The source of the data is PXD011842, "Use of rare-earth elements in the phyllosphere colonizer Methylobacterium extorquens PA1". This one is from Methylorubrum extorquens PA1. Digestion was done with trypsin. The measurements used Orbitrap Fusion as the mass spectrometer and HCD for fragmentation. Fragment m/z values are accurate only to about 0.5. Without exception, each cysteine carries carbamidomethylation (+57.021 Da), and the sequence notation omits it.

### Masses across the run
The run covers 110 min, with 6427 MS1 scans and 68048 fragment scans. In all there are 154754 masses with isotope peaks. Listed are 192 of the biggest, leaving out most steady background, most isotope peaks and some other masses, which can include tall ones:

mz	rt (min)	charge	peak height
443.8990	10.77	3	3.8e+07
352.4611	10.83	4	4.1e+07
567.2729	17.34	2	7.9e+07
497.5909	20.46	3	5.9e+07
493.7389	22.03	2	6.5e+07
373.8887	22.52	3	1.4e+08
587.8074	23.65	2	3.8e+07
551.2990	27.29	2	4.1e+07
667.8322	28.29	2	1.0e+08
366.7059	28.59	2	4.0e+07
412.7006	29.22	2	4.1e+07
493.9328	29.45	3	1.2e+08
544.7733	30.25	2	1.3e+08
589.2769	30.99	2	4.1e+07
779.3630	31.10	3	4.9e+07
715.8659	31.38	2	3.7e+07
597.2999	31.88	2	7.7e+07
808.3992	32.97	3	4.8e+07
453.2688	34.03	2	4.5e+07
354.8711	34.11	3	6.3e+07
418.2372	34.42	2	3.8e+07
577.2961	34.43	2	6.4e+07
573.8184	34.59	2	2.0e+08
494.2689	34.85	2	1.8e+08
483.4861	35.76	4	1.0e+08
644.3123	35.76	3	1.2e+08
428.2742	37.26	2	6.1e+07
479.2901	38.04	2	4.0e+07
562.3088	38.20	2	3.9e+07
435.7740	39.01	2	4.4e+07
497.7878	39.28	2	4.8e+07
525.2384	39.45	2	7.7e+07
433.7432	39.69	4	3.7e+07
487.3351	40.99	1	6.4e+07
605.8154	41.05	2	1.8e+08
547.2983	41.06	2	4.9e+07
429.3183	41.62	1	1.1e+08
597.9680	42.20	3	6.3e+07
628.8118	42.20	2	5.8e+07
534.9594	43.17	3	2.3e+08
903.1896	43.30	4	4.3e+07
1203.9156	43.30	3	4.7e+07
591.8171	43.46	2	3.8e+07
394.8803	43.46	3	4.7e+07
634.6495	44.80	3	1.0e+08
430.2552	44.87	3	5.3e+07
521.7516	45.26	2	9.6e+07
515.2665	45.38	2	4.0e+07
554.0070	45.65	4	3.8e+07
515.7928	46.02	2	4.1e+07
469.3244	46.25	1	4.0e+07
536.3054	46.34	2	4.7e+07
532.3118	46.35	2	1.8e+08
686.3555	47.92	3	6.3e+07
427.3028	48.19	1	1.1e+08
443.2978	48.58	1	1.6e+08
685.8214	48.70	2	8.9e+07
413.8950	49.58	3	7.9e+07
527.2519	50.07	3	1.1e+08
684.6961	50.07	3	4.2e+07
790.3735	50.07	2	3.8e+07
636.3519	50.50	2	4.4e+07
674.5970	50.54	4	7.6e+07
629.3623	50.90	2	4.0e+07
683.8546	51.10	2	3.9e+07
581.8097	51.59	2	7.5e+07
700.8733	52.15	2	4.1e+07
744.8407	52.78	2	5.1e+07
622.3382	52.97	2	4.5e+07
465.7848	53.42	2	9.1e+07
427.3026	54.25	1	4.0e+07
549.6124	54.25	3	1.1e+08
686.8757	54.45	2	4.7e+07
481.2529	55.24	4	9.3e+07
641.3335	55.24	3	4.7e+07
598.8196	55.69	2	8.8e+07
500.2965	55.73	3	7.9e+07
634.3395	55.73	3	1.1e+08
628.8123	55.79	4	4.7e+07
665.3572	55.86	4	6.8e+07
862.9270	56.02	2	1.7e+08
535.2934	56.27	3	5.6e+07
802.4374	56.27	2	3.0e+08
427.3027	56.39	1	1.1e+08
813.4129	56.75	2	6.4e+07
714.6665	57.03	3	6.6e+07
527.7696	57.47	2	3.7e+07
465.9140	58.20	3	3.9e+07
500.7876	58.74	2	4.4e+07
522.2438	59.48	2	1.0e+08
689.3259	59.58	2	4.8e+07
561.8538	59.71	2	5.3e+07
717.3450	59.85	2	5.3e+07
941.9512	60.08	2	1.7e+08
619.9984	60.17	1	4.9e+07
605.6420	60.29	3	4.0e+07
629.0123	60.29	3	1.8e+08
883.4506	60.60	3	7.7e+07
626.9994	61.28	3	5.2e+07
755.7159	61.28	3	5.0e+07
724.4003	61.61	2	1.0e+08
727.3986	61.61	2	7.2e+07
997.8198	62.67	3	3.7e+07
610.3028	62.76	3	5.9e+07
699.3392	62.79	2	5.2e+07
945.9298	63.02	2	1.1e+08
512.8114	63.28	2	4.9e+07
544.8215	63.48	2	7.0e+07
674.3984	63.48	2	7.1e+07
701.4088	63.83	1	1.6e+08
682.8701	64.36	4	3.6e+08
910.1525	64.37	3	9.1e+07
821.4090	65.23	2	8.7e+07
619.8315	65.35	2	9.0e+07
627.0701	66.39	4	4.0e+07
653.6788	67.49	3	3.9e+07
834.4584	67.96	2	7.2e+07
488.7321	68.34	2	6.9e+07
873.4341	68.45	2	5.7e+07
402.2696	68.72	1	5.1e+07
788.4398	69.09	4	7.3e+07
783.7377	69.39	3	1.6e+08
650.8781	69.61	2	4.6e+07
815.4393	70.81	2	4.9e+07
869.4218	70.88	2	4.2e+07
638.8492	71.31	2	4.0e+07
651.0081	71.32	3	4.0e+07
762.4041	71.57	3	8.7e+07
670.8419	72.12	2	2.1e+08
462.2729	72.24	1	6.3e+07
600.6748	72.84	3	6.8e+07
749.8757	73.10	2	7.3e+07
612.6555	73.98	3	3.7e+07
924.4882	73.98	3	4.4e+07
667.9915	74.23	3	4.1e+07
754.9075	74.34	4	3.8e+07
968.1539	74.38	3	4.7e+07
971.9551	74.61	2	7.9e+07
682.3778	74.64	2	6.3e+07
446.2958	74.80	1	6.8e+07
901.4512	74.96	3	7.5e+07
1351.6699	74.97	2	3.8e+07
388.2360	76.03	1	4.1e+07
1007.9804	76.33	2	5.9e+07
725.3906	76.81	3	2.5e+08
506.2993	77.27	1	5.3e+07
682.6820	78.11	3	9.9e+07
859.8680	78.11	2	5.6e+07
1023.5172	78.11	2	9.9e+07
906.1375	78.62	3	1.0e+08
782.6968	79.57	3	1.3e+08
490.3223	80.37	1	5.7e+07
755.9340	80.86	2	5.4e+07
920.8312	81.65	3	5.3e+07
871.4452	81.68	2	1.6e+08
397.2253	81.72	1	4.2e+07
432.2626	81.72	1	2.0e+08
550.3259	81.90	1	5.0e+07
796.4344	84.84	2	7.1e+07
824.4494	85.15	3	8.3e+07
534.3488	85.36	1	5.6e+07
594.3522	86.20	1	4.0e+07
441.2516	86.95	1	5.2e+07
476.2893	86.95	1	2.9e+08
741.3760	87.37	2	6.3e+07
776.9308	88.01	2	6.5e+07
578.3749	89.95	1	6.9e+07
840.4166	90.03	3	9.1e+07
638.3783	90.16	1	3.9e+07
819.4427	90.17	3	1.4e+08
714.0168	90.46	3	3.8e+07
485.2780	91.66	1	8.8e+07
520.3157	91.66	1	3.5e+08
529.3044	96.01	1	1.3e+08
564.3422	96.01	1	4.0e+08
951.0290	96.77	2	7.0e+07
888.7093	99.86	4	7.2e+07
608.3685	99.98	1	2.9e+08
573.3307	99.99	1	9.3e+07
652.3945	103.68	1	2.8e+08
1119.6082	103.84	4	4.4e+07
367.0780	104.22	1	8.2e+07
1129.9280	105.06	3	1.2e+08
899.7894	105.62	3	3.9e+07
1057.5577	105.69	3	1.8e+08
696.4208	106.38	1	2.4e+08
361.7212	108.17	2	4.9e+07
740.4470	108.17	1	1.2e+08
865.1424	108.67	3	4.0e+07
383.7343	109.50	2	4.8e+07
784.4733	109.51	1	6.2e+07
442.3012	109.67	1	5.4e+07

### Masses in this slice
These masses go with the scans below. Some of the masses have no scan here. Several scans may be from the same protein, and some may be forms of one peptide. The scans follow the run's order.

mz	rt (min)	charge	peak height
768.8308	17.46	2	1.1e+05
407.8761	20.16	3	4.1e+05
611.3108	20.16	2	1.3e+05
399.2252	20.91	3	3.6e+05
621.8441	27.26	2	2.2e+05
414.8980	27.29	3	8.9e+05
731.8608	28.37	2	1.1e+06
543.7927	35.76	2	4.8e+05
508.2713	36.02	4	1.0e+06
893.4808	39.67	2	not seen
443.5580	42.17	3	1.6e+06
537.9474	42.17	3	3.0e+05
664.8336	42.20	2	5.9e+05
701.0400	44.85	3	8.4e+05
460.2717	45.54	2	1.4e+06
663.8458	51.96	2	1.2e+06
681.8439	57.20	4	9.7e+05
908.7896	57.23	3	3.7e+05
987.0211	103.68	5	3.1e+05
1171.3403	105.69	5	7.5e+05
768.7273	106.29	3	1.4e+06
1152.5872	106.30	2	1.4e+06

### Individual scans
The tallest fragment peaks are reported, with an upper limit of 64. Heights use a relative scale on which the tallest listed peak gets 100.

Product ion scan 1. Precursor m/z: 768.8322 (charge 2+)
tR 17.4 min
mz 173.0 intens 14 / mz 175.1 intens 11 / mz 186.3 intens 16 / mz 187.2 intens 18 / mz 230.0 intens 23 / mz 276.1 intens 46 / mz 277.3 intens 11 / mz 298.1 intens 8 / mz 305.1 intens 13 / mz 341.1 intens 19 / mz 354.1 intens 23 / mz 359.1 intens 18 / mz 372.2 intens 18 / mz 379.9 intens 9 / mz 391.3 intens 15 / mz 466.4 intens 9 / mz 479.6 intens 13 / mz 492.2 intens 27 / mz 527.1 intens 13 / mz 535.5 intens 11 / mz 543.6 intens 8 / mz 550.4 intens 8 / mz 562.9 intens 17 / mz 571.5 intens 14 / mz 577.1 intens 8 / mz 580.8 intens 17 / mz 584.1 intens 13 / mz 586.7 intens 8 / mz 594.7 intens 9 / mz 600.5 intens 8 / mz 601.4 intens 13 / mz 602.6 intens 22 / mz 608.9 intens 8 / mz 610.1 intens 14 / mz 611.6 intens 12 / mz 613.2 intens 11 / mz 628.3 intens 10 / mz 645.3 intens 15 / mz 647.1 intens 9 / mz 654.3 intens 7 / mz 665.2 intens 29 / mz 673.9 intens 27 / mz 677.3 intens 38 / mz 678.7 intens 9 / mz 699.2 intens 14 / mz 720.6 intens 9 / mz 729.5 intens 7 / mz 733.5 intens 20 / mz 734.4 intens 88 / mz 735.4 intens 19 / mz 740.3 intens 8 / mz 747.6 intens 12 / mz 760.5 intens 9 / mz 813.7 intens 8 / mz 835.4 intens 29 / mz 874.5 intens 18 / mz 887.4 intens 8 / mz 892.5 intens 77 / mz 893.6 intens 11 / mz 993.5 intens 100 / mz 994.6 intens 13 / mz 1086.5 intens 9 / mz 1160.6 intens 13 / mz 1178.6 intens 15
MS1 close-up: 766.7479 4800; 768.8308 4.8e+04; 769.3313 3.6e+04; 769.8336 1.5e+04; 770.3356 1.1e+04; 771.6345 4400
Peaks accounted for: nothing assigned
Match: no reliable match

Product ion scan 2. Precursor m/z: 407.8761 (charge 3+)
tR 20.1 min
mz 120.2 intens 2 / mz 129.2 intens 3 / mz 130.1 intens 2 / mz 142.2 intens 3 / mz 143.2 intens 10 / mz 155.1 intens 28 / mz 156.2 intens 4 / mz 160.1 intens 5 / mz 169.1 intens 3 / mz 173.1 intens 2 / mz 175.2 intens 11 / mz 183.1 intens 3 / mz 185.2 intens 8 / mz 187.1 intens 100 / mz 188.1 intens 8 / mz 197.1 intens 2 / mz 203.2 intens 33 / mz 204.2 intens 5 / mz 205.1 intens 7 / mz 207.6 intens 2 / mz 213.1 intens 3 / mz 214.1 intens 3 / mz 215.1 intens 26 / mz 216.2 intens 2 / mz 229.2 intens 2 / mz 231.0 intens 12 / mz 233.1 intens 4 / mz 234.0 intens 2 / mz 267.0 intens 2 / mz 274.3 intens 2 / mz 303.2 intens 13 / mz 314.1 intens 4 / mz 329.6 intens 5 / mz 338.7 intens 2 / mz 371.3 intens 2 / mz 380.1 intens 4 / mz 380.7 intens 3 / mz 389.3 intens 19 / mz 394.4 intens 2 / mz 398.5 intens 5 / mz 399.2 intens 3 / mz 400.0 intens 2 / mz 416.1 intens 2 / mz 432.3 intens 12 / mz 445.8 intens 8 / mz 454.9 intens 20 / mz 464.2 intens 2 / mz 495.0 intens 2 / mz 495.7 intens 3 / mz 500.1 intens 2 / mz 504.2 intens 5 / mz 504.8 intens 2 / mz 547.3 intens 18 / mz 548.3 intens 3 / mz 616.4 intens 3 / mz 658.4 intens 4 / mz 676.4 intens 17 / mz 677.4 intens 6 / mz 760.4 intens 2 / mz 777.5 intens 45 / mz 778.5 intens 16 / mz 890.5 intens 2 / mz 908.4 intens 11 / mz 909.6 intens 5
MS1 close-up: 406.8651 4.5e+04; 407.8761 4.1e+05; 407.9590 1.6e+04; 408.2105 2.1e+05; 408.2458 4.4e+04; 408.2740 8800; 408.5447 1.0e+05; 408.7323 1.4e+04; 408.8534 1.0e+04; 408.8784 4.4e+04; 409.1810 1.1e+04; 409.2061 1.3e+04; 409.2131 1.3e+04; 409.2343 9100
Peaks accounted for:
mz,ion
175.2,y1 +R
303.2,y2 +K
432.3,y3 +E
547.3,y4 +D
676.4,y5 +E
777.5,y6 +T
389.3,y6(2+)
908.4,y7 +M
454.9,y7(2+)
215.1,b2 +TL
197.1,b2-H2O
187.1,a2
548.3,y4 M+1
677.4,y5 M+1
778.5,y6 M+1
909.6,y7 M+1
Match: TLVMTEDEKR
Estimated probability: 0.99
Lower-ranked matches: none

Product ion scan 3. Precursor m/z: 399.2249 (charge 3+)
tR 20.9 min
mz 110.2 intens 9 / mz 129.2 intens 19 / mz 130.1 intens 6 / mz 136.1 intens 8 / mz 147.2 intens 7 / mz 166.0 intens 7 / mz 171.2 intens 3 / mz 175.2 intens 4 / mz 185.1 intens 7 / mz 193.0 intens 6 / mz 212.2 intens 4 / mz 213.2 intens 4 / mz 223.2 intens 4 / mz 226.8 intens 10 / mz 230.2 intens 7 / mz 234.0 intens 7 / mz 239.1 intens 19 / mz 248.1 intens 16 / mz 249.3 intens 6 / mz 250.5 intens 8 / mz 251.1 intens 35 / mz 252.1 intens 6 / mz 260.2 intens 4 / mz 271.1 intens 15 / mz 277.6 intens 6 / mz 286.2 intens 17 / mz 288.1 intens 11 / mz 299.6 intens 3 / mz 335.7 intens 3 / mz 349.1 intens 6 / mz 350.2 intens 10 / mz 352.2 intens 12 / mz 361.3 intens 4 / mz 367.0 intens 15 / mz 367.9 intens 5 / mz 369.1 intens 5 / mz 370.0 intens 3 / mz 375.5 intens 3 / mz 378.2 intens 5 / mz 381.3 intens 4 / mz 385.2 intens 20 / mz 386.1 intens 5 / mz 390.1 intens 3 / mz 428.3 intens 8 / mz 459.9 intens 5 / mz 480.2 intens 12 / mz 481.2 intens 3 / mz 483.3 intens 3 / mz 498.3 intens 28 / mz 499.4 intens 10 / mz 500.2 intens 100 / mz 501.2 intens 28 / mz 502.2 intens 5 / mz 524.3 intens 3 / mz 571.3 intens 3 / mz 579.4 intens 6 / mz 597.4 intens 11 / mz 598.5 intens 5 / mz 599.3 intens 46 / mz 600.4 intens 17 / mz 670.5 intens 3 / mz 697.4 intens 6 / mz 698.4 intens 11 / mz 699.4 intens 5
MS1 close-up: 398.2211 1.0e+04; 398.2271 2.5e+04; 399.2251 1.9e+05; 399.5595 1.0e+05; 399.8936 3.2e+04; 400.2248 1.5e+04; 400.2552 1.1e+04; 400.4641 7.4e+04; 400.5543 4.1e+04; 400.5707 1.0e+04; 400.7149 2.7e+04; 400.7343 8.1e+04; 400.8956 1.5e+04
Peaks accounted for:
mz,ion
147.2,y1 +K
248.1,y2 +T
498.3,y4 +IH
597.4,y5 +V
288.1,b2 +MR
500.2,b4 +PD
599.3,b5 +V
698.4,b6 +V
230.2,y2-H2O
480.2,y4-H2O
271.1,b2-NH3
260.2,a2
385.2,y3 or b3
110.2,immonium H
499.4,y4 M+1
501.2,b4 M+1
598.5,y5 M+1
600.4,b5 M+1
699.4,b6 M+1
Match: MRPDVVIHTK
Estimated probability: 0.99
Lower-ranked matches: none

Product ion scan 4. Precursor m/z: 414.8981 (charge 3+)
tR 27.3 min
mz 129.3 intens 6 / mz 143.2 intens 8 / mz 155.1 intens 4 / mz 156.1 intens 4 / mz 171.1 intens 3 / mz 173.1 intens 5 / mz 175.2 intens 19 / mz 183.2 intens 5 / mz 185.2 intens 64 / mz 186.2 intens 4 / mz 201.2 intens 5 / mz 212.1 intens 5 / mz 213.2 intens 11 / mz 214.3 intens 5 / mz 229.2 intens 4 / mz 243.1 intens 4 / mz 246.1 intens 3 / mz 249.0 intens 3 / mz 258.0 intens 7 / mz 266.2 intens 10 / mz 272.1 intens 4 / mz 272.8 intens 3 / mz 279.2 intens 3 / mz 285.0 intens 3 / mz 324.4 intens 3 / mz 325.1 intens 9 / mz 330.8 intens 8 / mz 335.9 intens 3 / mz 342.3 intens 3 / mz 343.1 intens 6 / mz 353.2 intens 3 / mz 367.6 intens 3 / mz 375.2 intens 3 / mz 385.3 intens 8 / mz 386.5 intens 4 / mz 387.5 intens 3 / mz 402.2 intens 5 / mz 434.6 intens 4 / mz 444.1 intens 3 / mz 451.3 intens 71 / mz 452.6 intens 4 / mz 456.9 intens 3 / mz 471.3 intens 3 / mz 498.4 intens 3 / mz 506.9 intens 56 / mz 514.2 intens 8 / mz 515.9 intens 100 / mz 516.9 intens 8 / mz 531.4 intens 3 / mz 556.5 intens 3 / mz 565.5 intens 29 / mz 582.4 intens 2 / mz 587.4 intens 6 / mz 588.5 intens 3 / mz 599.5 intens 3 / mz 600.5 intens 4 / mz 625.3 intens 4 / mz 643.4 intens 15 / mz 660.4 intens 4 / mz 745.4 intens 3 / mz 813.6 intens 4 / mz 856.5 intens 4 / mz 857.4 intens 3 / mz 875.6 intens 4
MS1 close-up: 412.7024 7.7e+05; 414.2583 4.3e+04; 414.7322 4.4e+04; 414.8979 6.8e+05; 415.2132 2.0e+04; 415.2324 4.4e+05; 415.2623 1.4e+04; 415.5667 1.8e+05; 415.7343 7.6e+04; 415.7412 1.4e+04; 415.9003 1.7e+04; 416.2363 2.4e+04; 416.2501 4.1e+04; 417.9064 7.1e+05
Peaks accounted for:
mz,ion
175.2,y1 +R
402.2,y3 +AR
531.4,y4 +E
266.2,y4(2+)
660.4,y5 +E
330.8,y5(2+)
451.3,y8(2+) +AGL
515.9,y9(2+) +E
565.5,y10(2+) +V
213.2,b2 +LV
643.4,y5-NH3
506.9,y9-H2O(2+)
325.1,b3-NH3
185.2,a2
Match: LVEAGLEEARR
Estimated probability: 0.99
Lower-ranked matches: none

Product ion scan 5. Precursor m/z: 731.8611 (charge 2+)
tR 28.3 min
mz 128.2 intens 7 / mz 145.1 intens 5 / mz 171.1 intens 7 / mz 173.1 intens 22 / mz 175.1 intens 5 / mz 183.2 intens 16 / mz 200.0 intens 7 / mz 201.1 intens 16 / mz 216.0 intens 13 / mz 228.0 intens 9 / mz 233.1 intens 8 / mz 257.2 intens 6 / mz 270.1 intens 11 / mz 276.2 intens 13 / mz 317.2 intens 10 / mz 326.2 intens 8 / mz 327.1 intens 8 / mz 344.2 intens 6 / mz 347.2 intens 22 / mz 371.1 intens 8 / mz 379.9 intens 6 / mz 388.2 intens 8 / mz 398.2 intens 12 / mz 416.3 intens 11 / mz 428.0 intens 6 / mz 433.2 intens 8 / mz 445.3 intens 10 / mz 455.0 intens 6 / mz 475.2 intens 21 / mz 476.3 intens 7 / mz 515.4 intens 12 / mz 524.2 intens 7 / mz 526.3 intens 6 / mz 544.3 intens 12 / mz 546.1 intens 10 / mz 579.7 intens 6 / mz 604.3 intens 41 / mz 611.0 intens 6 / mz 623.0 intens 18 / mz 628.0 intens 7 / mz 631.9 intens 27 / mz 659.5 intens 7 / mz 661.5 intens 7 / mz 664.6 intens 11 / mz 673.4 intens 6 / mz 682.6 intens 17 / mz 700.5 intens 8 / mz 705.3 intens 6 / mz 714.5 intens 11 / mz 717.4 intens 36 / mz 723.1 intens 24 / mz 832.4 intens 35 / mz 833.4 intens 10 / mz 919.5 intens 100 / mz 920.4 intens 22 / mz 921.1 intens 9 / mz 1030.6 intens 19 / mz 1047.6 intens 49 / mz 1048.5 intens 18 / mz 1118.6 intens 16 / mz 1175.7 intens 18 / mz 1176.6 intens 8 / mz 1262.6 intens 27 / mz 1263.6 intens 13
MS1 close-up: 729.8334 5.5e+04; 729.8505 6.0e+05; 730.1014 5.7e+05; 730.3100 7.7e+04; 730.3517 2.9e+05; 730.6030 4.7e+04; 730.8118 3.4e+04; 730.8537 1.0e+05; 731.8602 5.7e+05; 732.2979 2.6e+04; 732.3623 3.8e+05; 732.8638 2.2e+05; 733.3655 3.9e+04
Peaks accounted for:
mz,ion
175.1,y1 +R
276.2,y2 +T
347.2,y3 +A
475.2,y4 +Q
604.3,y5 +E
717.4,y6 +I
832.4,y7 +D
919.5,y8 +S
1047.6,y9 +Q
524.2,y9(2+)
1118.6,y10 +A
1175.7,y11 +G
1262.6,y12 +S
631.9,y12(2+)
682.6,y13(2+) +T
201.1,b2 +VT
416.3,b5 +SGA
544.3,b6 +Q
700.5,y6-NH3
1030.6,y9-NH3
515.4,y9-H2O(2+)
623.0,y12-H2O(2+)
673.4,y13-H2O(2+)
183.2,b2-H2O
270.1,b3-H2O
398.2,b5-H2O
526.3,b6-H2O
173.1,a2
317.2,a4
388.2,a5
723.1,precursor-H2O(2+)
476.3,y4 M+1
833.4,y7 M+1
920.4,y8 M+1
1048.5,y9 M+1
1176.6,y11 M+1
1263.6,y12 M+1
Match: VTSGAQSDIEQATR
Estimated probability: 0.99
Lower-ranked matches: none

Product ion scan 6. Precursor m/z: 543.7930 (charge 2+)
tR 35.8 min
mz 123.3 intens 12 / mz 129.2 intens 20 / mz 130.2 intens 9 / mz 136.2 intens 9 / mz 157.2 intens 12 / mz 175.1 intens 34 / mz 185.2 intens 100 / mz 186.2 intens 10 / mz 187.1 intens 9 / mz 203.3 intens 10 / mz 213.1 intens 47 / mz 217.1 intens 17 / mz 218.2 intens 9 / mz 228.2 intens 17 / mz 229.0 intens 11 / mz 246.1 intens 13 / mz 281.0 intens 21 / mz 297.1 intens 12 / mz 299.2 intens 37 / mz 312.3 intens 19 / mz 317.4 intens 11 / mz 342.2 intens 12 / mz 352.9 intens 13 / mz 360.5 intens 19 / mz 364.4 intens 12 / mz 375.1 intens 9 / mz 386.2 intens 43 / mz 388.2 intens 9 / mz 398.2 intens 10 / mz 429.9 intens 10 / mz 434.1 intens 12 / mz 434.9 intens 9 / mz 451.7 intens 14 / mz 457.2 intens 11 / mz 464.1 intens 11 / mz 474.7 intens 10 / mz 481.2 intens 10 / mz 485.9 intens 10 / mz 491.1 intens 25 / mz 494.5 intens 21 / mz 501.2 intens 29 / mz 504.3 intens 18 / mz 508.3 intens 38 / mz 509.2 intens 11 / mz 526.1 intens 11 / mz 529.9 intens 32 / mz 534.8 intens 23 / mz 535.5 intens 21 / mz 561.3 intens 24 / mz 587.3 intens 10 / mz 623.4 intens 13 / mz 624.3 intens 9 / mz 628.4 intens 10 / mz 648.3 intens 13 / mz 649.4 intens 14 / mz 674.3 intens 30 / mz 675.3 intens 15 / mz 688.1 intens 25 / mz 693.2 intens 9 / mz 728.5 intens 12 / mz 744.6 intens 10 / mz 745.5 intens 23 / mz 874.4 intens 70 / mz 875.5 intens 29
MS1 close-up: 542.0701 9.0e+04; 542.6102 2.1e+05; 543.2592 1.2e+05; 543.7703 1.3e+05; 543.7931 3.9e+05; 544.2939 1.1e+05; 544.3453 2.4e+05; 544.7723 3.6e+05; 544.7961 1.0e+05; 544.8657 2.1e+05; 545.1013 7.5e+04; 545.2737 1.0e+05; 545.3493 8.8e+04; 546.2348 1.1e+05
Against scan 4, this peptide measures about 156.10 Da lighter. The peaks in common include that scan's b2 and y1. Shifted by that mass: that scan's y3 to 246.1 (y2 here), y4 to 375.1 (y3 here), y5 to 504.3 (y4 here).
Peaks accounted for:
mz,ion
175.1,y1 +R
246.1,y2 +A
375.1,y3 +E
504.3,y4 +E
674.3,y6 +GL
745.5,y7 +A
874.4,y8 +E
213.1,b2 +LV
342.2,b3 +E
228.2,y2-H2O
185.2,a2
534.8,precursor-H2O(2+)
675.3,y6 M+1
875.5,y8 M+1
Match: LVEAGLEEAR
Estimated probability: 0.99
Lower-ranked matches: none

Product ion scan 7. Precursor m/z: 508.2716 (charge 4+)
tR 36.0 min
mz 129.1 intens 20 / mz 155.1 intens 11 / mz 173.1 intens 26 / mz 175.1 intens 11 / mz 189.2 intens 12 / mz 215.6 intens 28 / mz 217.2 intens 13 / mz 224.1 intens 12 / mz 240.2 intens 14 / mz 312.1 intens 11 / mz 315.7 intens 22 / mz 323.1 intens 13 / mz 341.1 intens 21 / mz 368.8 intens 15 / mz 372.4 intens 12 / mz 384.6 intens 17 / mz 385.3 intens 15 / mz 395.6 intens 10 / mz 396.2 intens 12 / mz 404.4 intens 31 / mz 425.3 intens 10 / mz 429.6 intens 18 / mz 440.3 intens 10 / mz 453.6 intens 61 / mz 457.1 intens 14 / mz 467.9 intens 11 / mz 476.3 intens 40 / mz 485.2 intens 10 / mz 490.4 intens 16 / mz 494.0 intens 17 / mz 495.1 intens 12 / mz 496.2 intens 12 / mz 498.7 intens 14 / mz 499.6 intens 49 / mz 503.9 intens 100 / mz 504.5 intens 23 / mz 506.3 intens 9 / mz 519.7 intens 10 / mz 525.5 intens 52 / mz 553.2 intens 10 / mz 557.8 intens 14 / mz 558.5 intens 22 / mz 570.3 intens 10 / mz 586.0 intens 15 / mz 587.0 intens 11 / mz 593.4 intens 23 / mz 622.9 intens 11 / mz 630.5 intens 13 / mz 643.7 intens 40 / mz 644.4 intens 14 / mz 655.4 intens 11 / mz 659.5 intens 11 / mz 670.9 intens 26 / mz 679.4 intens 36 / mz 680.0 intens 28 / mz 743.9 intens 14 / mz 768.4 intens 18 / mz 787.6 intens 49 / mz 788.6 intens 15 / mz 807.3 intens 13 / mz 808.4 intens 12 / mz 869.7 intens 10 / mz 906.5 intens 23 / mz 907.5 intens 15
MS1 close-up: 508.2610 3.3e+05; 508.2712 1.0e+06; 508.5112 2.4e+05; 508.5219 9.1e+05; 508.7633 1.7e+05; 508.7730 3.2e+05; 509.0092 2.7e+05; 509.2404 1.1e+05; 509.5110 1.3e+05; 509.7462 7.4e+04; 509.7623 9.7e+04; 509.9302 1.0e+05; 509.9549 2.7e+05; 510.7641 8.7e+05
Peaks accounted for:
mz,ion
175.1,y1 +R
630.5,y5
494.0,y8(2+) +KID
557.8,y9(2+) +Q
593.4,y10(2+) +A
679.4,y12(2+) +AT
453.6,y12(3+)
743.9,y13(2+) +E
787.6,y14(2+) +S
525.5,y14(3+)
341.1,b3-NH3
655.4,b6-H2O
643.7,b12(2+) or y11(2+)
503.9,precursor-H2O(4+)
Match: QQTVSEATAQKIDAEVRR
Estimated probability: 0.99
Lower-ranked matches: none

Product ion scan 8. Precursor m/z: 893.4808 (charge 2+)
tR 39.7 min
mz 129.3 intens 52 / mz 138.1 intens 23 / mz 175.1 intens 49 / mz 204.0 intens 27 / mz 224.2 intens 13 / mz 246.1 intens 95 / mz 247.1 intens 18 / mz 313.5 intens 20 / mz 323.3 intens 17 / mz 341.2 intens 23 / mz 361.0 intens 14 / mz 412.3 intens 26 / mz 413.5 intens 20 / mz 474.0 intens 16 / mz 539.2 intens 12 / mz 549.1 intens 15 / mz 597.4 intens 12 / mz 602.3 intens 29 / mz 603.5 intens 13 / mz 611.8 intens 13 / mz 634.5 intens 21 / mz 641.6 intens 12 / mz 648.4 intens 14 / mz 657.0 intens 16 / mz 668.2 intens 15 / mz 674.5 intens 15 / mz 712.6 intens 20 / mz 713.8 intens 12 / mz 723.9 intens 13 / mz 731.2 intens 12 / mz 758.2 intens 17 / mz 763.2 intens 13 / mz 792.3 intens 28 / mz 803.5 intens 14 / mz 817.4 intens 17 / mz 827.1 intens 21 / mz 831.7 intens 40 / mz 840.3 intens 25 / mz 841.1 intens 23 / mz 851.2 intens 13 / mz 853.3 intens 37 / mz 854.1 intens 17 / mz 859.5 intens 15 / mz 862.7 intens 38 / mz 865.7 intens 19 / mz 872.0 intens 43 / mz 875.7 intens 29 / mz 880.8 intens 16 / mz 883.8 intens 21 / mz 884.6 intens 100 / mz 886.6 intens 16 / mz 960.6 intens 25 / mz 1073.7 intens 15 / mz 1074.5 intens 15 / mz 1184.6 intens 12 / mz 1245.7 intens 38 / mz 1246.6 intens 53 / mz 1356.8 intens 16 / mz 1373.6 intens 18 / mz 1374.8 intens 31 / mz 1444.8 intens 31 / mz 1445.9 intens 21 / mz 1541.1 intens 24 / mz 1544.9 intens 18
Peaks accounted for:
mz,ion
175.1,y1 +R
246.1,y2 +A
361.0,y3 +D
602.3,y5 +QL
731.2,y6 +E
859.5,y7 +Q
960.6,y8 +T
1073.7,y9 +L
1245.7,y11 +GD
1373.6,y12 +Q
1444.8,y13 +A
341.2,b3 +KLV
412.3,b4 +A
597.4,b6 +QG
712.6,b7 +D
224.2,b2-H2O
323.3,b3-H2O
883.8,precursor-H2O(2+)
603.5,y5 M+1
1445.9,y13 M+1
Match: KLVAQGDLTQEQLDAR isolated at M+1
Estimated probability: 0.90
Lower-ranked matches: none

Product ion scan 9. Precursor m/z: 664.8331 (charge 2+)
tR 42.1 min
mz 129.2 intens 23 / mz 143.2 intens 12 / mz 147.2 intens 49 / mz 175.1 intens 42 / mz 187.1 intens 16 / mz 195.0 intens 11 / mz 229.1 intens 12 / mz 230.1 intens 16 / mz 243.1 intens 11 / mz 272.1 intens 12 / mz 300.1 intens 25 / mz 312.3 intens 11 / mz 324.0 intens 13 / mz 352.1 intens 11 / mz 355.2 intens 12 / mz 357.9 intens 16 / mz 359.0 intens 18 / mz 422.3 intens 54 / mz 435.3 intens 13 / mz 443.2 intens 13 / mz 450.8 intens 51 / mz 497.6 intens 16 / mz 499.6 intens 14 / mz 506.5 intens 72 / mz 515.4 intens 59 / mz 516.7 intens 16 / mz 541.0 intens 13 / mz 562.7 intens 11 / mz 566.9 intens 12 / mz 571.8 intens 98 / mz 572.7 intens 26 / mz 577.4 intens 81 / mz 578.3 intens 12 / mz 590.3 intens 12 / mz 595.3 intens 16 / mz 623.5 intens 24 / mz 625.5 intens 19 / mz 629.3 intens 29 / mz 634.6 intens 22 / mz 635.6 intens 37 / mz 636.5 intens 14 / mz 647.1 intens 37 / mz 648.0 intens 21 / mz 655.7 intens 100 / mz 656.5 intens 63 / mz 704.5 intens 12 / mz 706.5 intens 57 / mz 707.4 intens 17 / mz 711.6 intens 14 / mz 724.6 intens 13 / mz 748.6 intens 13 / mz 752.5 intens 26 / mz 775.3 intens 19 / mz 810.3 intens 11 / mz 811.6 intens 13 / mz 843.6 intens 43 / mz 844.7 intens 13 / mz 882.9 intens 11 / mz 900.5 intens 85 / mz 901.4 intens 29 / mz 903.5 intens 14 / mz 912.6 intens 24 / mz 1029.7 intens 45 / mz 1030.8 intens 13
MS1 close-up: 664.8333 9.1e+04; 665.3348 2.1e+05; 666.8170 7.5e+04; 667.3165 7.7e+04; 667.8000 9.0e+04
Peaks accounted for:
mz,ion
175.1,y1 +R
435.3,y3 +FL
506.5,y4 +A
577.4,y5 +A
706.5,y6 +E
843.6,y7 +H
422.3,y7(2+)
900.5,y8 +G
450.8,y8(2+)
1029.7,y9 +E
515.4,y9(2+)
571.8,y10(2+) +I
187.1,b2 +AD
623.5,b6
752.5,b7 +E
655.7,precursor-H2O(2+)
578.3,y5 M+1
707.4,y6 M+1
844.7,y7 M+1
901.4,y8 M+1
1030.8,y9 M+1
Match: ADIEGHEAAFLR
Estimated probability: 0.99
Lower-ranked matches: none

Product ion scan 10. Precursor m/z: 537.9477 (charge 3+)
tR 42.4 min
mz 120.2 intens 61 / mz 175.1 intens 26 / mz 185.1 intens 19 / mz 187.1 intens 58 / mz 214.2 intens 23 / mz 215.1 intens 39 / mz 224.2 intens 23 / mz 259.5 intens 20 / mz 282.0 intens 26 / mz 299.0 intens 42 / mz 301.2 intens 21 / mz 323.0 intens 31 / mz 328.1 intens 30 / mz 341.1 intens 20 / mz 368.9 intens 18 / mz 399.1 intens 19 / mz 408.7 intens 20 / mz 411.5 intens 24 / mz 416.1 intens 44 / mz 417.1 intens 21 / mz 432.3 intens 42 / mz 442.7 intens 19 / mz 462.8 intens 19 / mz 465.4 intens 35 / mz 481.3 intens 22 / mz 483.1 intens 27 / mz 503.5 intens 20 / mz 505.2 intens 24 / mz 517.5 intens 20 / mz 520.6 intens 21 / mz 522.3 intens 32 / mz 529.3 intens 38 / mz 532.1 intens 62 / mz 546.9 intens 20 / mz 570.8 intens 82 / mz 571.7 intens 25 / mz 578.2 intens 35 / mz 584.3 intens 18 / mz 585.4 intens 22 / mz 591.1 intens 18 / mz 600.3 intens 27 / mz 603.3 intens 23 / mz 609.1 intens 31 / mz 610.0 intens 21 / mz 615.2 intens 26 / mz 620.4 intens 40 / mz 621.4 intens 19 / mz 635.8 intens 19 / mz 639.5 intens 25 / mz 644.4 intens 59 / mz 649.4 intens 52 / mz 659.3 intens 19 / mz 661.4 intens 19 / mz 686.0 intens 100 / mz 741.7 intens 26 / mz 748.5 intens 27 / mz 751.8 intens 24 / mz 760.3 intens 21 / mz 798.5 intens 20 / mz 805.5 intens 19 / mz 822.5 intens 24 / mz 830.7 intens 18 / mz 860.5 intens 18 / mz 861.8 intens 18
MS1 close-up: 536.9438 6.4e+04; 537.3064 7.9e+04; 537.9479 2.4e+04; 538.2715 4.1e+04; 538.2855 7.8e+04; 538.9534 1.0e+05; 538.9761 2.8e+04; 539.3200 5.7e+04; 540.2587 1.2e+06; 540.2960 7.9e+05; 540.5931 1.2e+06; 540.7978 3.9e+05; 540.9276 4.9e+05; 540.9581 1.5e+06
Peaks accounted for:
mz,ion
175.1,y1 +R
465.4,y8(2+)
522.3,y9(2+) +N
570.8,y10(2+) +P
620.4,y11(2+) +V
686.0,y12(2+) +M
600.3,y5-H2O
224.2,b2-H2O
214.2,a2
532.1,precursor-H2O(3+)
Match: QIMVPNPDVTGRER
Estimated probability: 0.99
Lower-ranked matches: none

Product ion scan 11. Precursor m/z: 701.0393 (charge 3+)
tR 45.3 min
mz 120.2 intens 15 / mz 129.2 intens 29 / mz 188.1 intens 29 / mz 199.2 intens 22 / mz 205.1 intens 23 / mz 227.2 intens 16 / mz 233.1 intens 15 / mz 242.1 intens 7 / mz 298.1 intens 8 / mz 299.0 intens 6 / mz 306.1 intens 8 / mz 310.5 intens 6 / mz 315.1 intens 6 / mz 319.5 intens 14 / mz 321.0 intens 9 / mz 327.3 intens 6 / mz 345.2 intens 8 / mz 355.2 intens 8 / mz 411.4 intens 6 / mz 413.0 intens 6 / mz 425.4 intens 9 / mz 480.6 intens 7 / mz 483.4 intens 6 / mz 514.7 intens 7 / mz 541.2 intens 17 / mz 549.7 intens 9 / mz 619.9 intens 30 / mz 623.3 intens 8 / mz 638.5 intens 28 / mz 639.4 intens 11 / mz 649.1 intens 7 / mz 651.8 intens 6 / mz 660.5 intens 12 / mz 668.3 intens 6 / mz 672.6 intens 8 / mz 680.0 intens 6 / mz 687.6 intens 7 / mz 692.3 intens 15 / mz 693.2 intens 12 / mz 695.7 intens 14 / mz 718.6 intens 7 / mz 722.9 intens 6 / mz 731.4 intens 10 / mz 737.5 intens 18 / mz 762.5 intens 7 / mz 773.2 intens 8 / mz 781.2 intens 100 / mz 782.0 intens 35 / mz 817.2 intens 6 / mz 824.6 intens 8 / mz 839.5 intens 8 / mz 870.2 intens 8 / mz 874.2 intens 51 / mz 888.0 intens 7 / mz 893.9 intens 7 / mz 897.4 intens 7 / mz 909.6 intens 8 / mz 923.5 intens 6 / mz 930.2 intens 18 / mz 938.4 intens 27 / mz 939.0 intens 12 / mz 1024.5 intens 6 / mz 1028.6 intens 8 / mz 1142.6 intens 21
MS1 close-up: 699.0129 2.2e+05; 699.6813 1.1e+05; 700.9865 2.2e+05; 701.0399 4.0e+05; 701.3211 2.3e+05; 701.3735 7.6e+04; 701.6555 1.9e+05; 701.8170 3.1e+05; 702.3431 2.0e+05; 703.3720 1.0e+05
Peaks accounted for:
mz,ion
737.5,y7
909.6,y9 +GD
874.2,y17(2+)
938.4,y18(2+) +Q
227.2,b2 +LL
355.2,b3 +Q
619.9,y18-H2O(3+)
199.2,a2
327.3,a3
541.2,b5 or y5
638.5,y6 or b6
781.2,y15(2+) or b15(2+)
Match: LLQGEPPVRDSGDVPPTPAR
Estimated probability: 0.90
Lower-ranked matches: none

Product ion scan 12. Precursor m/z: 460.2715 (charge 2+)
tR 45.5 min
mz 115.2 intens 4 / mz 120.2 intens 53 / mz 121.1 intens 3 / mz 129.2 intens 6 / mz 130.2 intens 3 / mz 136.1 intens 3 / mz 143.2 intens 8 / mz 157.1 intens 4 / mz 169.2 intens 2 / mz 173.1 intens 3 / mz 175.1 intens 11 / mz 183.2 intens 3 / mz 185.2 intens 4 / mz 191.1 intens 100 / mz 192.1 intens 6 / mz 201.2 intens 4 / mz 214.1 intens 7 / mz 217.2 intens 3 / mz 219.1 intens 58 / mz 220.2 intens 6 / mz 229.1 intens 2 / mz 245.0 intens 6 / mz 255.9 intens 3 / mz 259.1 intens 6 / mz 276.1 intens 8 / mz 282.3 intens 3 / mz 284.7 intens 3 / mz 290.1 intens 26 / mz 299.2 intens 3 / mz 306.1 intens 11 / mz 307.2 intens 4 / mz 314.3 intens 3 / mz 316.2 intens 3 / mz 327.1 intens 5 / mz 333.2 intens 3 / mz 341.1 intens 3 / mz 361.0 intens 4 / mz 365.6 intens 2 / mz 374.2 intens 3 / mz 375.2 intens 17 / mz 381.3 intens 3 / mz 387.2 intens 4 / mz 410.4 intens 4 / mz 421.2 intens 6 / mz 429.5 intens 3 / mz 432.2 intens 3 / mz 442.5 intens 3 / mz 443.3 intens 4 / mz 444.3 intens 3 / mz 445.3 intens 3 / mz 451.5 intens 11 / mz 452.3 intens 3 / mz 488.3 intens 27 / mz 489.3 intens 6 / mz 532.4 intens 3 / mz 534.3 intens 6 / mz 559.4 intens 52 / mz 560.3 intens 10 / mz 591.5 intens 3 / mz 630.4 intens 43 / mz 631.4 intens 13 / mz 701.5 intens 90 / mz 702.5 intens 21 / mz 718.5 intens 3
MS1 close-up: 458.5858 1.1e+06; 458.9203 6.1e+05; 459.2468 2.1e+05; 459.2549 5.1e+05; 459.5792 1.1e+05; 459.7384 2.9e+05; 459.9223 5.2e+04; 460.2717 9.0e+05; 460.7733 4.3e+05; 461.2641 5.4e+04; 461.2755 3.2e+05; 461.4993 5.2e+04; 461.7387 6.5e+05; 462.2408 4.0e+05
Peaks accounted for:
mz,ion
175.1,y1 +R
276.1,y2 +T
375.2,y3 +V
488.3,y4 +L
559.4,y5 +A
630.4,y6 +A
701.5,y7 +A
219.1,b2 +AF
290.1,b3 +A
432.2,b5 +AA
157.1,y1-H2O
259.1,y2-NH3
191.1,a2
333.2,a4
451.5,precursor-H2O(2+)
120.2,immonium F
489.3,y4 M+1
560.3,y5 M+1
631.4,y6 M+1
702.5,y7 M+1
Match: AFAAALVTR
Estimated probability: 0.99
Lower-ranked matches: none

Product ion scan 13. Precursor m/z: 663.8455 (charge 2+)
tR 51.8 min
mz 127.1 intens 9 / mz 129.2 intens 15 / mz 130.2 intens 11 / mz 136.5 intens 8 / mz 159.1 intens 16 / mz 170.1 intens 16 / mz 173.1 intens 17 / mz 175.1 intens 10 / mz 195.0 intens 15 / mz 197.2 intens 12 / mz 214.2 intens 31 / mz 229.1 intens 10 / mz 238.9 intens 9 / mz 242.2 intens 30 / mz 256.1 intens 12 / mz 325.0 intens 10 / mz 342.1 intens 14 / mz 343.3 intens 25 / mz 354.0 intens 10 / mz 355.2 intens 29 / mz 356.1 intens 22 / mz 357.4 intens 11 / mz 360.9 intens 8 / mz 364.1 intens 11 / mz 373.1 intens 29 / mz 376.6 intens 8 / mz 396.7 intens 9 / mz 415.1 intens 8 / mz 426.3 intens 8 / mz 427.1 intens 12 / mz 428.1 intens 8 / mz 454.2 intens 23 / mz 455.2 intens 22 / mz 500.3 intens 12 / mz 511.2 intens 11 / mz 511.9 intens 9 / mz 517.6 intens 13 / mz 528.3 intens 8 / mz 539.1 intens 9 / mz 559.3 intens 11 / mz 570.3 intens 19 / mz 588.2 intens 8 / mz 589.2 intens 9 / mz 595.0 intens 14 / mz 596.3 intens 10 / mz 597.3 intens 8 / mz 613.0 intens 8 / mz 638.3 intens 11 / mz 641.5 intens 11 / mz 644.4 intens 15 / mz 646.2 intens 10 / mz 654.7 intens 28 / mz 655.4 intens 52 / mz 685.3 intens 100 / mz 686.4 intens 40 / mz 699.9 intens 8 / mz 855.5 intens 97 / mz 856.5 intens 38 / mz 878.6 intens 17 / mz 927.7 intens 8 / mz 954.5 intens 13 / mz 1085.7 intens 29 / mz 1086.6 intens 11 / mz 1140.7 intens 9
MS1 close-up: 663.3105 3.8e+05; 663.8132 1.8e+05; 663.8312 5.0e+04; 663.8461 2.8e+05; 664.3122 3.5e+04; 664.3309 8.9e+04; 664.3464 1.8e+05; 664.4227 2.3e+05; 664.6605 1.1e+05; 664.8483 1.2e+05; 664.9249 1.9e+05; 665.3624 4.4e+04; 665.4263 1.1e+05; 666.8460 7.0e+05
Peaks accounted for:
mz,ion
175.1,y1 +R
644.4,y6
855.5,y8 +PN
954.5,y9 +V
1085.7,y10 +M
242.2,b2 +QI
373.1,b3 +M
355.2,b3-H2O
454.2,b4-H2O
214.2,a2
856.5,y8 M+1
1086.6,y10 M+1
Match: QIMVPNPDVTGR
Estimated probability: 0.90
Lower-ranked matches: none

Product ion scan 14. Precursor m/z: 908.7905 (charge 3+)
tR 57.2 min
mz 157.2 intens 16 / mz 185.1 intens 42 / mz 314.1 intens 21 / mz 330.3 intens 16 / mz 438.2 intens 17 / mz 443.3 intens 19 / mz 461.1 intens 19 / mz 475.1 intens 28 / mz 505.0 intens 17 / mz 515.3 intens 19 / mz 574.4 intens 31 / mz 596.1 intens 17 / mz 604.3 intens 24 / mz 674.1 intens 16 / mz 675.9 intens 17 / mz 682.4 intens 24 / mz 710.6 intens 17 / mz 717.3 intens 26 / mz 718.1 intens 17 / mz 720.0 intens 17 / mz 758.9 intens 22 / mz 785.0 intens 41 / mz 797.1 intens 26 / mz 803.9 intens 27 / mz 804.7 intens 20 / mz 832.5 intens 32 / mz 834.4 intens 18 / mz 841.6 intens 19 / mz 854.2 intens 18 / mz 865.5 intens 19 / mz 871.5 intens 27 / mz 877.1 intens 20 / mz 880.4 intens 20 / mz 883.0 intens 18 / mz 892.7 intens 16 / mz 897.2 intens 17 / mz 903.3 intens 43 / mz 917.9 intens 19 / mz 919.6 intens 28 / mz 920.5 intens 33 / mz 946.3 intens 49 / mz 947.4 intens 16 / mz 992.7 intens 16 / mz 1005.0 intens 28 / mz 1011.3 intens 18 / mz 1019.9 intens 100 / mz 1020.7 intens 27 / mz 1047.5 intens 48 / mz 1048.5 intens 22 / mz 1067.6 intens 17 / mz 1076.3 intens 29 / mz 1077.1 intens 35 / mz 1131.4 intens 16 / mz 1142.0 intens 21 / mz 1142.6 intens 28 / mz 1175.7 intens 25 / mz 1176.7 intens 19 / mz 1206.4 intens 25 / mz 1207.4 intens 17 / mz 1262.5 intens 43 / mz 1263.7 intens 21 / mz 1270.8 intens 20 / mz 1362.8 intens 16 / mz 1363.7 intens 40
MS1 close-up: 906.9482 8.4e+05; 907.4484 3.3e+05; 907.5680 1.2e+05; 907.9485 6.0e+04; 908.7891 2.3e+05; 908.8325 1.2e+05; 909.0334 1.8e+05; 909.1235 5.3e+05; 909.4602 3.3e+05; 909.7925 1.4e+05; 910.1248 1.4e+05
Compared with scan 5, this peptide measures about 1261.64 Da heavier. Recurring here: scan 5's y4, y5, y6, y7, y8, y9, y11 and y13(2+).
Peaks accounted for:
mz,ion
475.1,y4
604.3,y5 +E
717.3,y6 +I
832.5,y7 +D
919.6,y8 +S
1047.5,y9 +Q
1175.7,y11 +GA
1363.7,y13 +TS
682.4,y13(2+)
917.9,y17(2+)
946.3,y18(2+) +G
1019.9,y19(2+) +F
1076.3,y20(2+) +I
1142.0,y21(2+) +M
1206.4,y22(2+) +E
1270.8,y23(2+) +E
185.1,b2 +IA
314.1,b3 +E
443.3,b4 +E
574.4,b5 +M
834.4,b7 +IF
803.9,b15(2+)
330.3,y3-NH3
157.2,a2 or y1-H2O
1262.5,y12 or b11
1048.5,y9 M+1
1176.7,y11 M+1
Match: IAEEMIFGKDKVTSGAQSDIEQATR
Estimated probability: 0.99
Lower-ranked matches: none

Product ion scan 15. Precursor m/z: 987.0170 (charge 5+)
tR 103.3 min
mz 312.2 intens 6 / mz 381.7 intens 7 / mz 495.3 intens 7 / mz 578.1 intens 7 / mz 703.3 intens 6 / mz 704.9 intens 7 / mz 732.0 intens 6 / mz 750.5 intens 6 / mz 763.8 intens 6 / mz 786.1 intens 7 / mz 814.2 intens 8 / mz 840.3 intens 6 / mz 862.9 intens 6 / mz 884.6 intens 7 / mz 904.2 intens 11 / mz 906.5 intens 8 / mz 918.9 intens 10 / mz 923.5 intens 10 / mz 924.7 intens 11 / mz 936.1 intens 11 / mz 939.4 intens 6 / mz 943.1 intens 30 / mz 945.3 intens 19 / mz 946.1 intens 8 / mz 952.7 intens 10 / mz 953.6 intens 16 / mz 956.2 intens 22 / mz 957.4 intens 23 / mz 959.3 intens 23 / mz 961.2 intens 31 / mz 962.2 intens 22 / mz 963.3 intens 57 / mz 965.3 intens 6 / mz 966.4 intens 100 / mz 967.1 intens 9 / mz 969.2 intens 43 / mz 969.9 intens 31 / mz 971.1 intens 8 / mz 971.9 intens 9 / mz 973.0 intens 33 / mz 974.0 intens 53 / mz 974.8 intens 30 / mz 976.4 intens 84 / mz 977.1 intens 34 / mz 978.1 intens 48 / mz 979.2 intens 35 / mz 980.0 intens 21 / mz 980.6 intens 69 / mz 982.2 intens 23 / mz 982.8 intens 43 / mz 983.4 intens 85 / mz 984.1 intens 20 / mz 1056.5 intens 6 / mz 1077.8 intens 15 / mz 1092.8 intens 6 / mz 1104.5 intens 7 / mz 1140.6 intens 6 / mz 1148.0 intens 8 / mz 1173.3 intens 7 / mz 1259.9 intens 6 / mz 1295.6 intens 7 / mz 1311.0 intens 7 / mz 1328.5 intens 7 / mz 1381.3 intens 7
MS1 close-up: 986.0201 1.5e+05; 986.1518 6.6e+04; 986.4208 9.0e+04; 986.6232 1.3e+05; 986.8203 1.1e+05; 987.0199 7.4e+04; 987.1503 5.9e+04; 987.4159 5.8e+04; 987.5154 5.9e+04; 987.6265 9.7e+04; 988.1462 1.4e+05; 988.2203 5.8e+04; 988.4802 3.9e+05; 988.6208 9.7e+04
Peaks accounted for: nothing assigned
Match: unidentified

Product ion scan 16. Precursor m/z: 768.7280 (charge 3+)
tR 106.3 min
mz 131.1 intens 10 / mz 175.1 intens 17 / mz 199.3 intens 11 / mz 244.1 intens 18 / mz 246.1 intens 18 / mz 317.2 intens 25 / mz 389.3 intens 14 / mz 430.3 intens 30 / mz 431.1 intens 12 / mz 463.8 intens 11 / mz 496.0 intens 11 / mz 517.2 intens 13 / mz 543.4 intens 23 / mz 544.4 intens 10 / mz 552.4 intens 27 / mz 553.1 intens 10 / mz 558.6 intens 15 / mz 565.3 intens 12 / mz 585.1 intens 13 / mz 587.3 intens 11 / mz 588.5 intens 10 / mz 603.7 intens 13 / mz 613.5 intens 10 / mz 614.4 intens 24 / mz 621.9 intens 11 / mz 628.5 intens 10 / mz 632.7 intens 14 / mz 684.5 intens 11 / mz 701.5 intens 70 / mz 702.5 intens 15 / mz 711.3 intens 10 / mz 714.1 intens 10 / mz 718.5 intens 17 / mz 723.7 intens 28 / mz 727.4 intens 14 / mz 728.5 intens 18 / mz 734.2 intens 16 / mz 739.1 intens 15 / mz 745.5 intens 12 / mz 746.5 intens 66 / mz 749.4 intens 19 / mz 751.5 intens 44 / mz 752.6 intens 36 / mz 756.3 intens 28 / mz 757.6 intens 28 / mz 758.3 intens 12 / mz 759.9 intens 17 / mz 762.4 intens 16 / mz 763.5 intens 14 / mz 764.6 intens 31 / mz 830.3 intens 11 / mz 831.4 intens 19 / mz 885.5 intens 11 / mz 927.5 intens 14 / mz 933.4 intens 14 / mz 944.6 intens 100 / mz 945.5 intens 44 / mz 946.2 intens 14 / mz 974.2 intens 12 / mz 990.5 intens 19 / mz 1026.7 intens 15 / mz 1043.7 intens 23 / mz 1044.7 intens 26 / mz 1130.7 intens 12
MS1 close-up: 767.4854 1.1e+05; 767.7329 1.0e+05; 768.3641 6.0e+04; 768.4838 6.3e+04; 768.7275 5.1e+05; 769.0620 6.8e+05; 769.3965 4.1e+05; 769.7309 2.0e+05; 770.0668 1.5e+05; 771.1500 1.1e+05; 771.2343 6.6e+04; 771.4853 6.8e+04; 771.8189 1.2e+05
Peaks accounted for:
mz,ion
175.1,y1 +R
246.1,y2 +A
317.2,y3 +A
430.3,y4 +L
543.4,y5 +L
614.4,y6 +A
830.3,y8 +ES
944.6,y9 +N
1043.7,y10 +V
758.3,y14(2+)
927.5,y9-NH3
131.1,a2
701.5,y7 or y13(2+)
431.1,y4 M+1
544.4,y5 M+1
945.5,y9 M+1
Match: GTPGFSGADLMNLVNESALLAAR
Estimated probability: 0.99
Lower-ranked matches: none

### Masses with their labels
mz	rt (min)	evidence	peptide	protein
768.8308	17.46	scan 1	unknown	-
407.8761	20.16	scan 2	TLVMTEDEKR	ftsH
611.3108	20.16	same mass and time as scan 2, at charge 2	TLVMTEDEKR	ftsH
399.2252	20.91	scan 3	MRPDVVIHTK	FkbM family methyltransferase (A0A1S1P0W4)
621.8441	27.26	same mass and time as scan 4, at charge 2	LVEAGLEEARR	ftsH
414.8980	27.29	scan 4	LVEAGLEEARR	ftsH
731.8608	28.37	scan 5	VTSGAQSDIEQATR	ftsH
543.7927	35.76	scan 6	LVEAGLEEAR	ftsH
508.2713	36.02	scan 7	QQTVSEATAQKIDAEVRR	ftsH
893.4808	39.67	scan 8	KLVAQGDLTQEQLDAR isolated at M+1	2-oxoglutarate dehydrogenase E1 component (A0A1S1P2J4)
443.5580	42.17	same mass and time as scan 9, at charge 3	ADIEGHEAAFLR	FkbM family methyltransferase (A0A1S1P0W4)
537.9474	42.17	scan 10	QIMVPNPDVTGRER	ftsH
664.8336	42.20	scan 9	ADIEGHEAAFLR	FkbM family methyltransferase (A0A1S1P0W4)
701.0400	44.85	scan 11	LLQGEPPVRDSGDVPPTPAR	ftsH
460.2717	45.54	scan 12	AFAAALVTR	phosphoserine transaminase (A0A1S1P3F0)
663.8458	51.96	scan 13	QIMVPNPDVTGR	ftsH
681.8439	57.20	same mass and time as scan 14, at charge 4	IAEEMIFGKDKVTSGAQSDIEQATR	ftsH
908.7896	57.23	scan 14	IAEEMIFGKDKVTSGAQSDIEQATR	ftsH
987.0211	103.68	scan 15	unknown	-
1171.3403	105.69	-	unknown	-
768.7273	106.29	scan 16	GTPGFSGADLMNLVNESALLAAR	ftsH
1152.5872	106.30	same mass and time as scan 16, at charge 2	GTPGFSGADLMNLVNESALLAAR	ftsH

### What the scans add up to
- Scans 2, 4, 5, 6, 7, 10, 11, 13, 14 and 16: 10 peptides of ATP-dependent zinc metalloprotease FtsH (ftsH, A0A1S1P8X0, Methylorubrum extorquens). These scans cover residues 320-333, 356-378, 404-413, 478-502, 538-566 and 596-615 of its 642 residues.
- Scans 3 and 9: 2 peptides of FkbM family methyltransferase (BK022_23025, A0A1S1P0W4, Methylorubrum extorquens). These scans cover residues 177-188 and 230-239 of its 275 residues.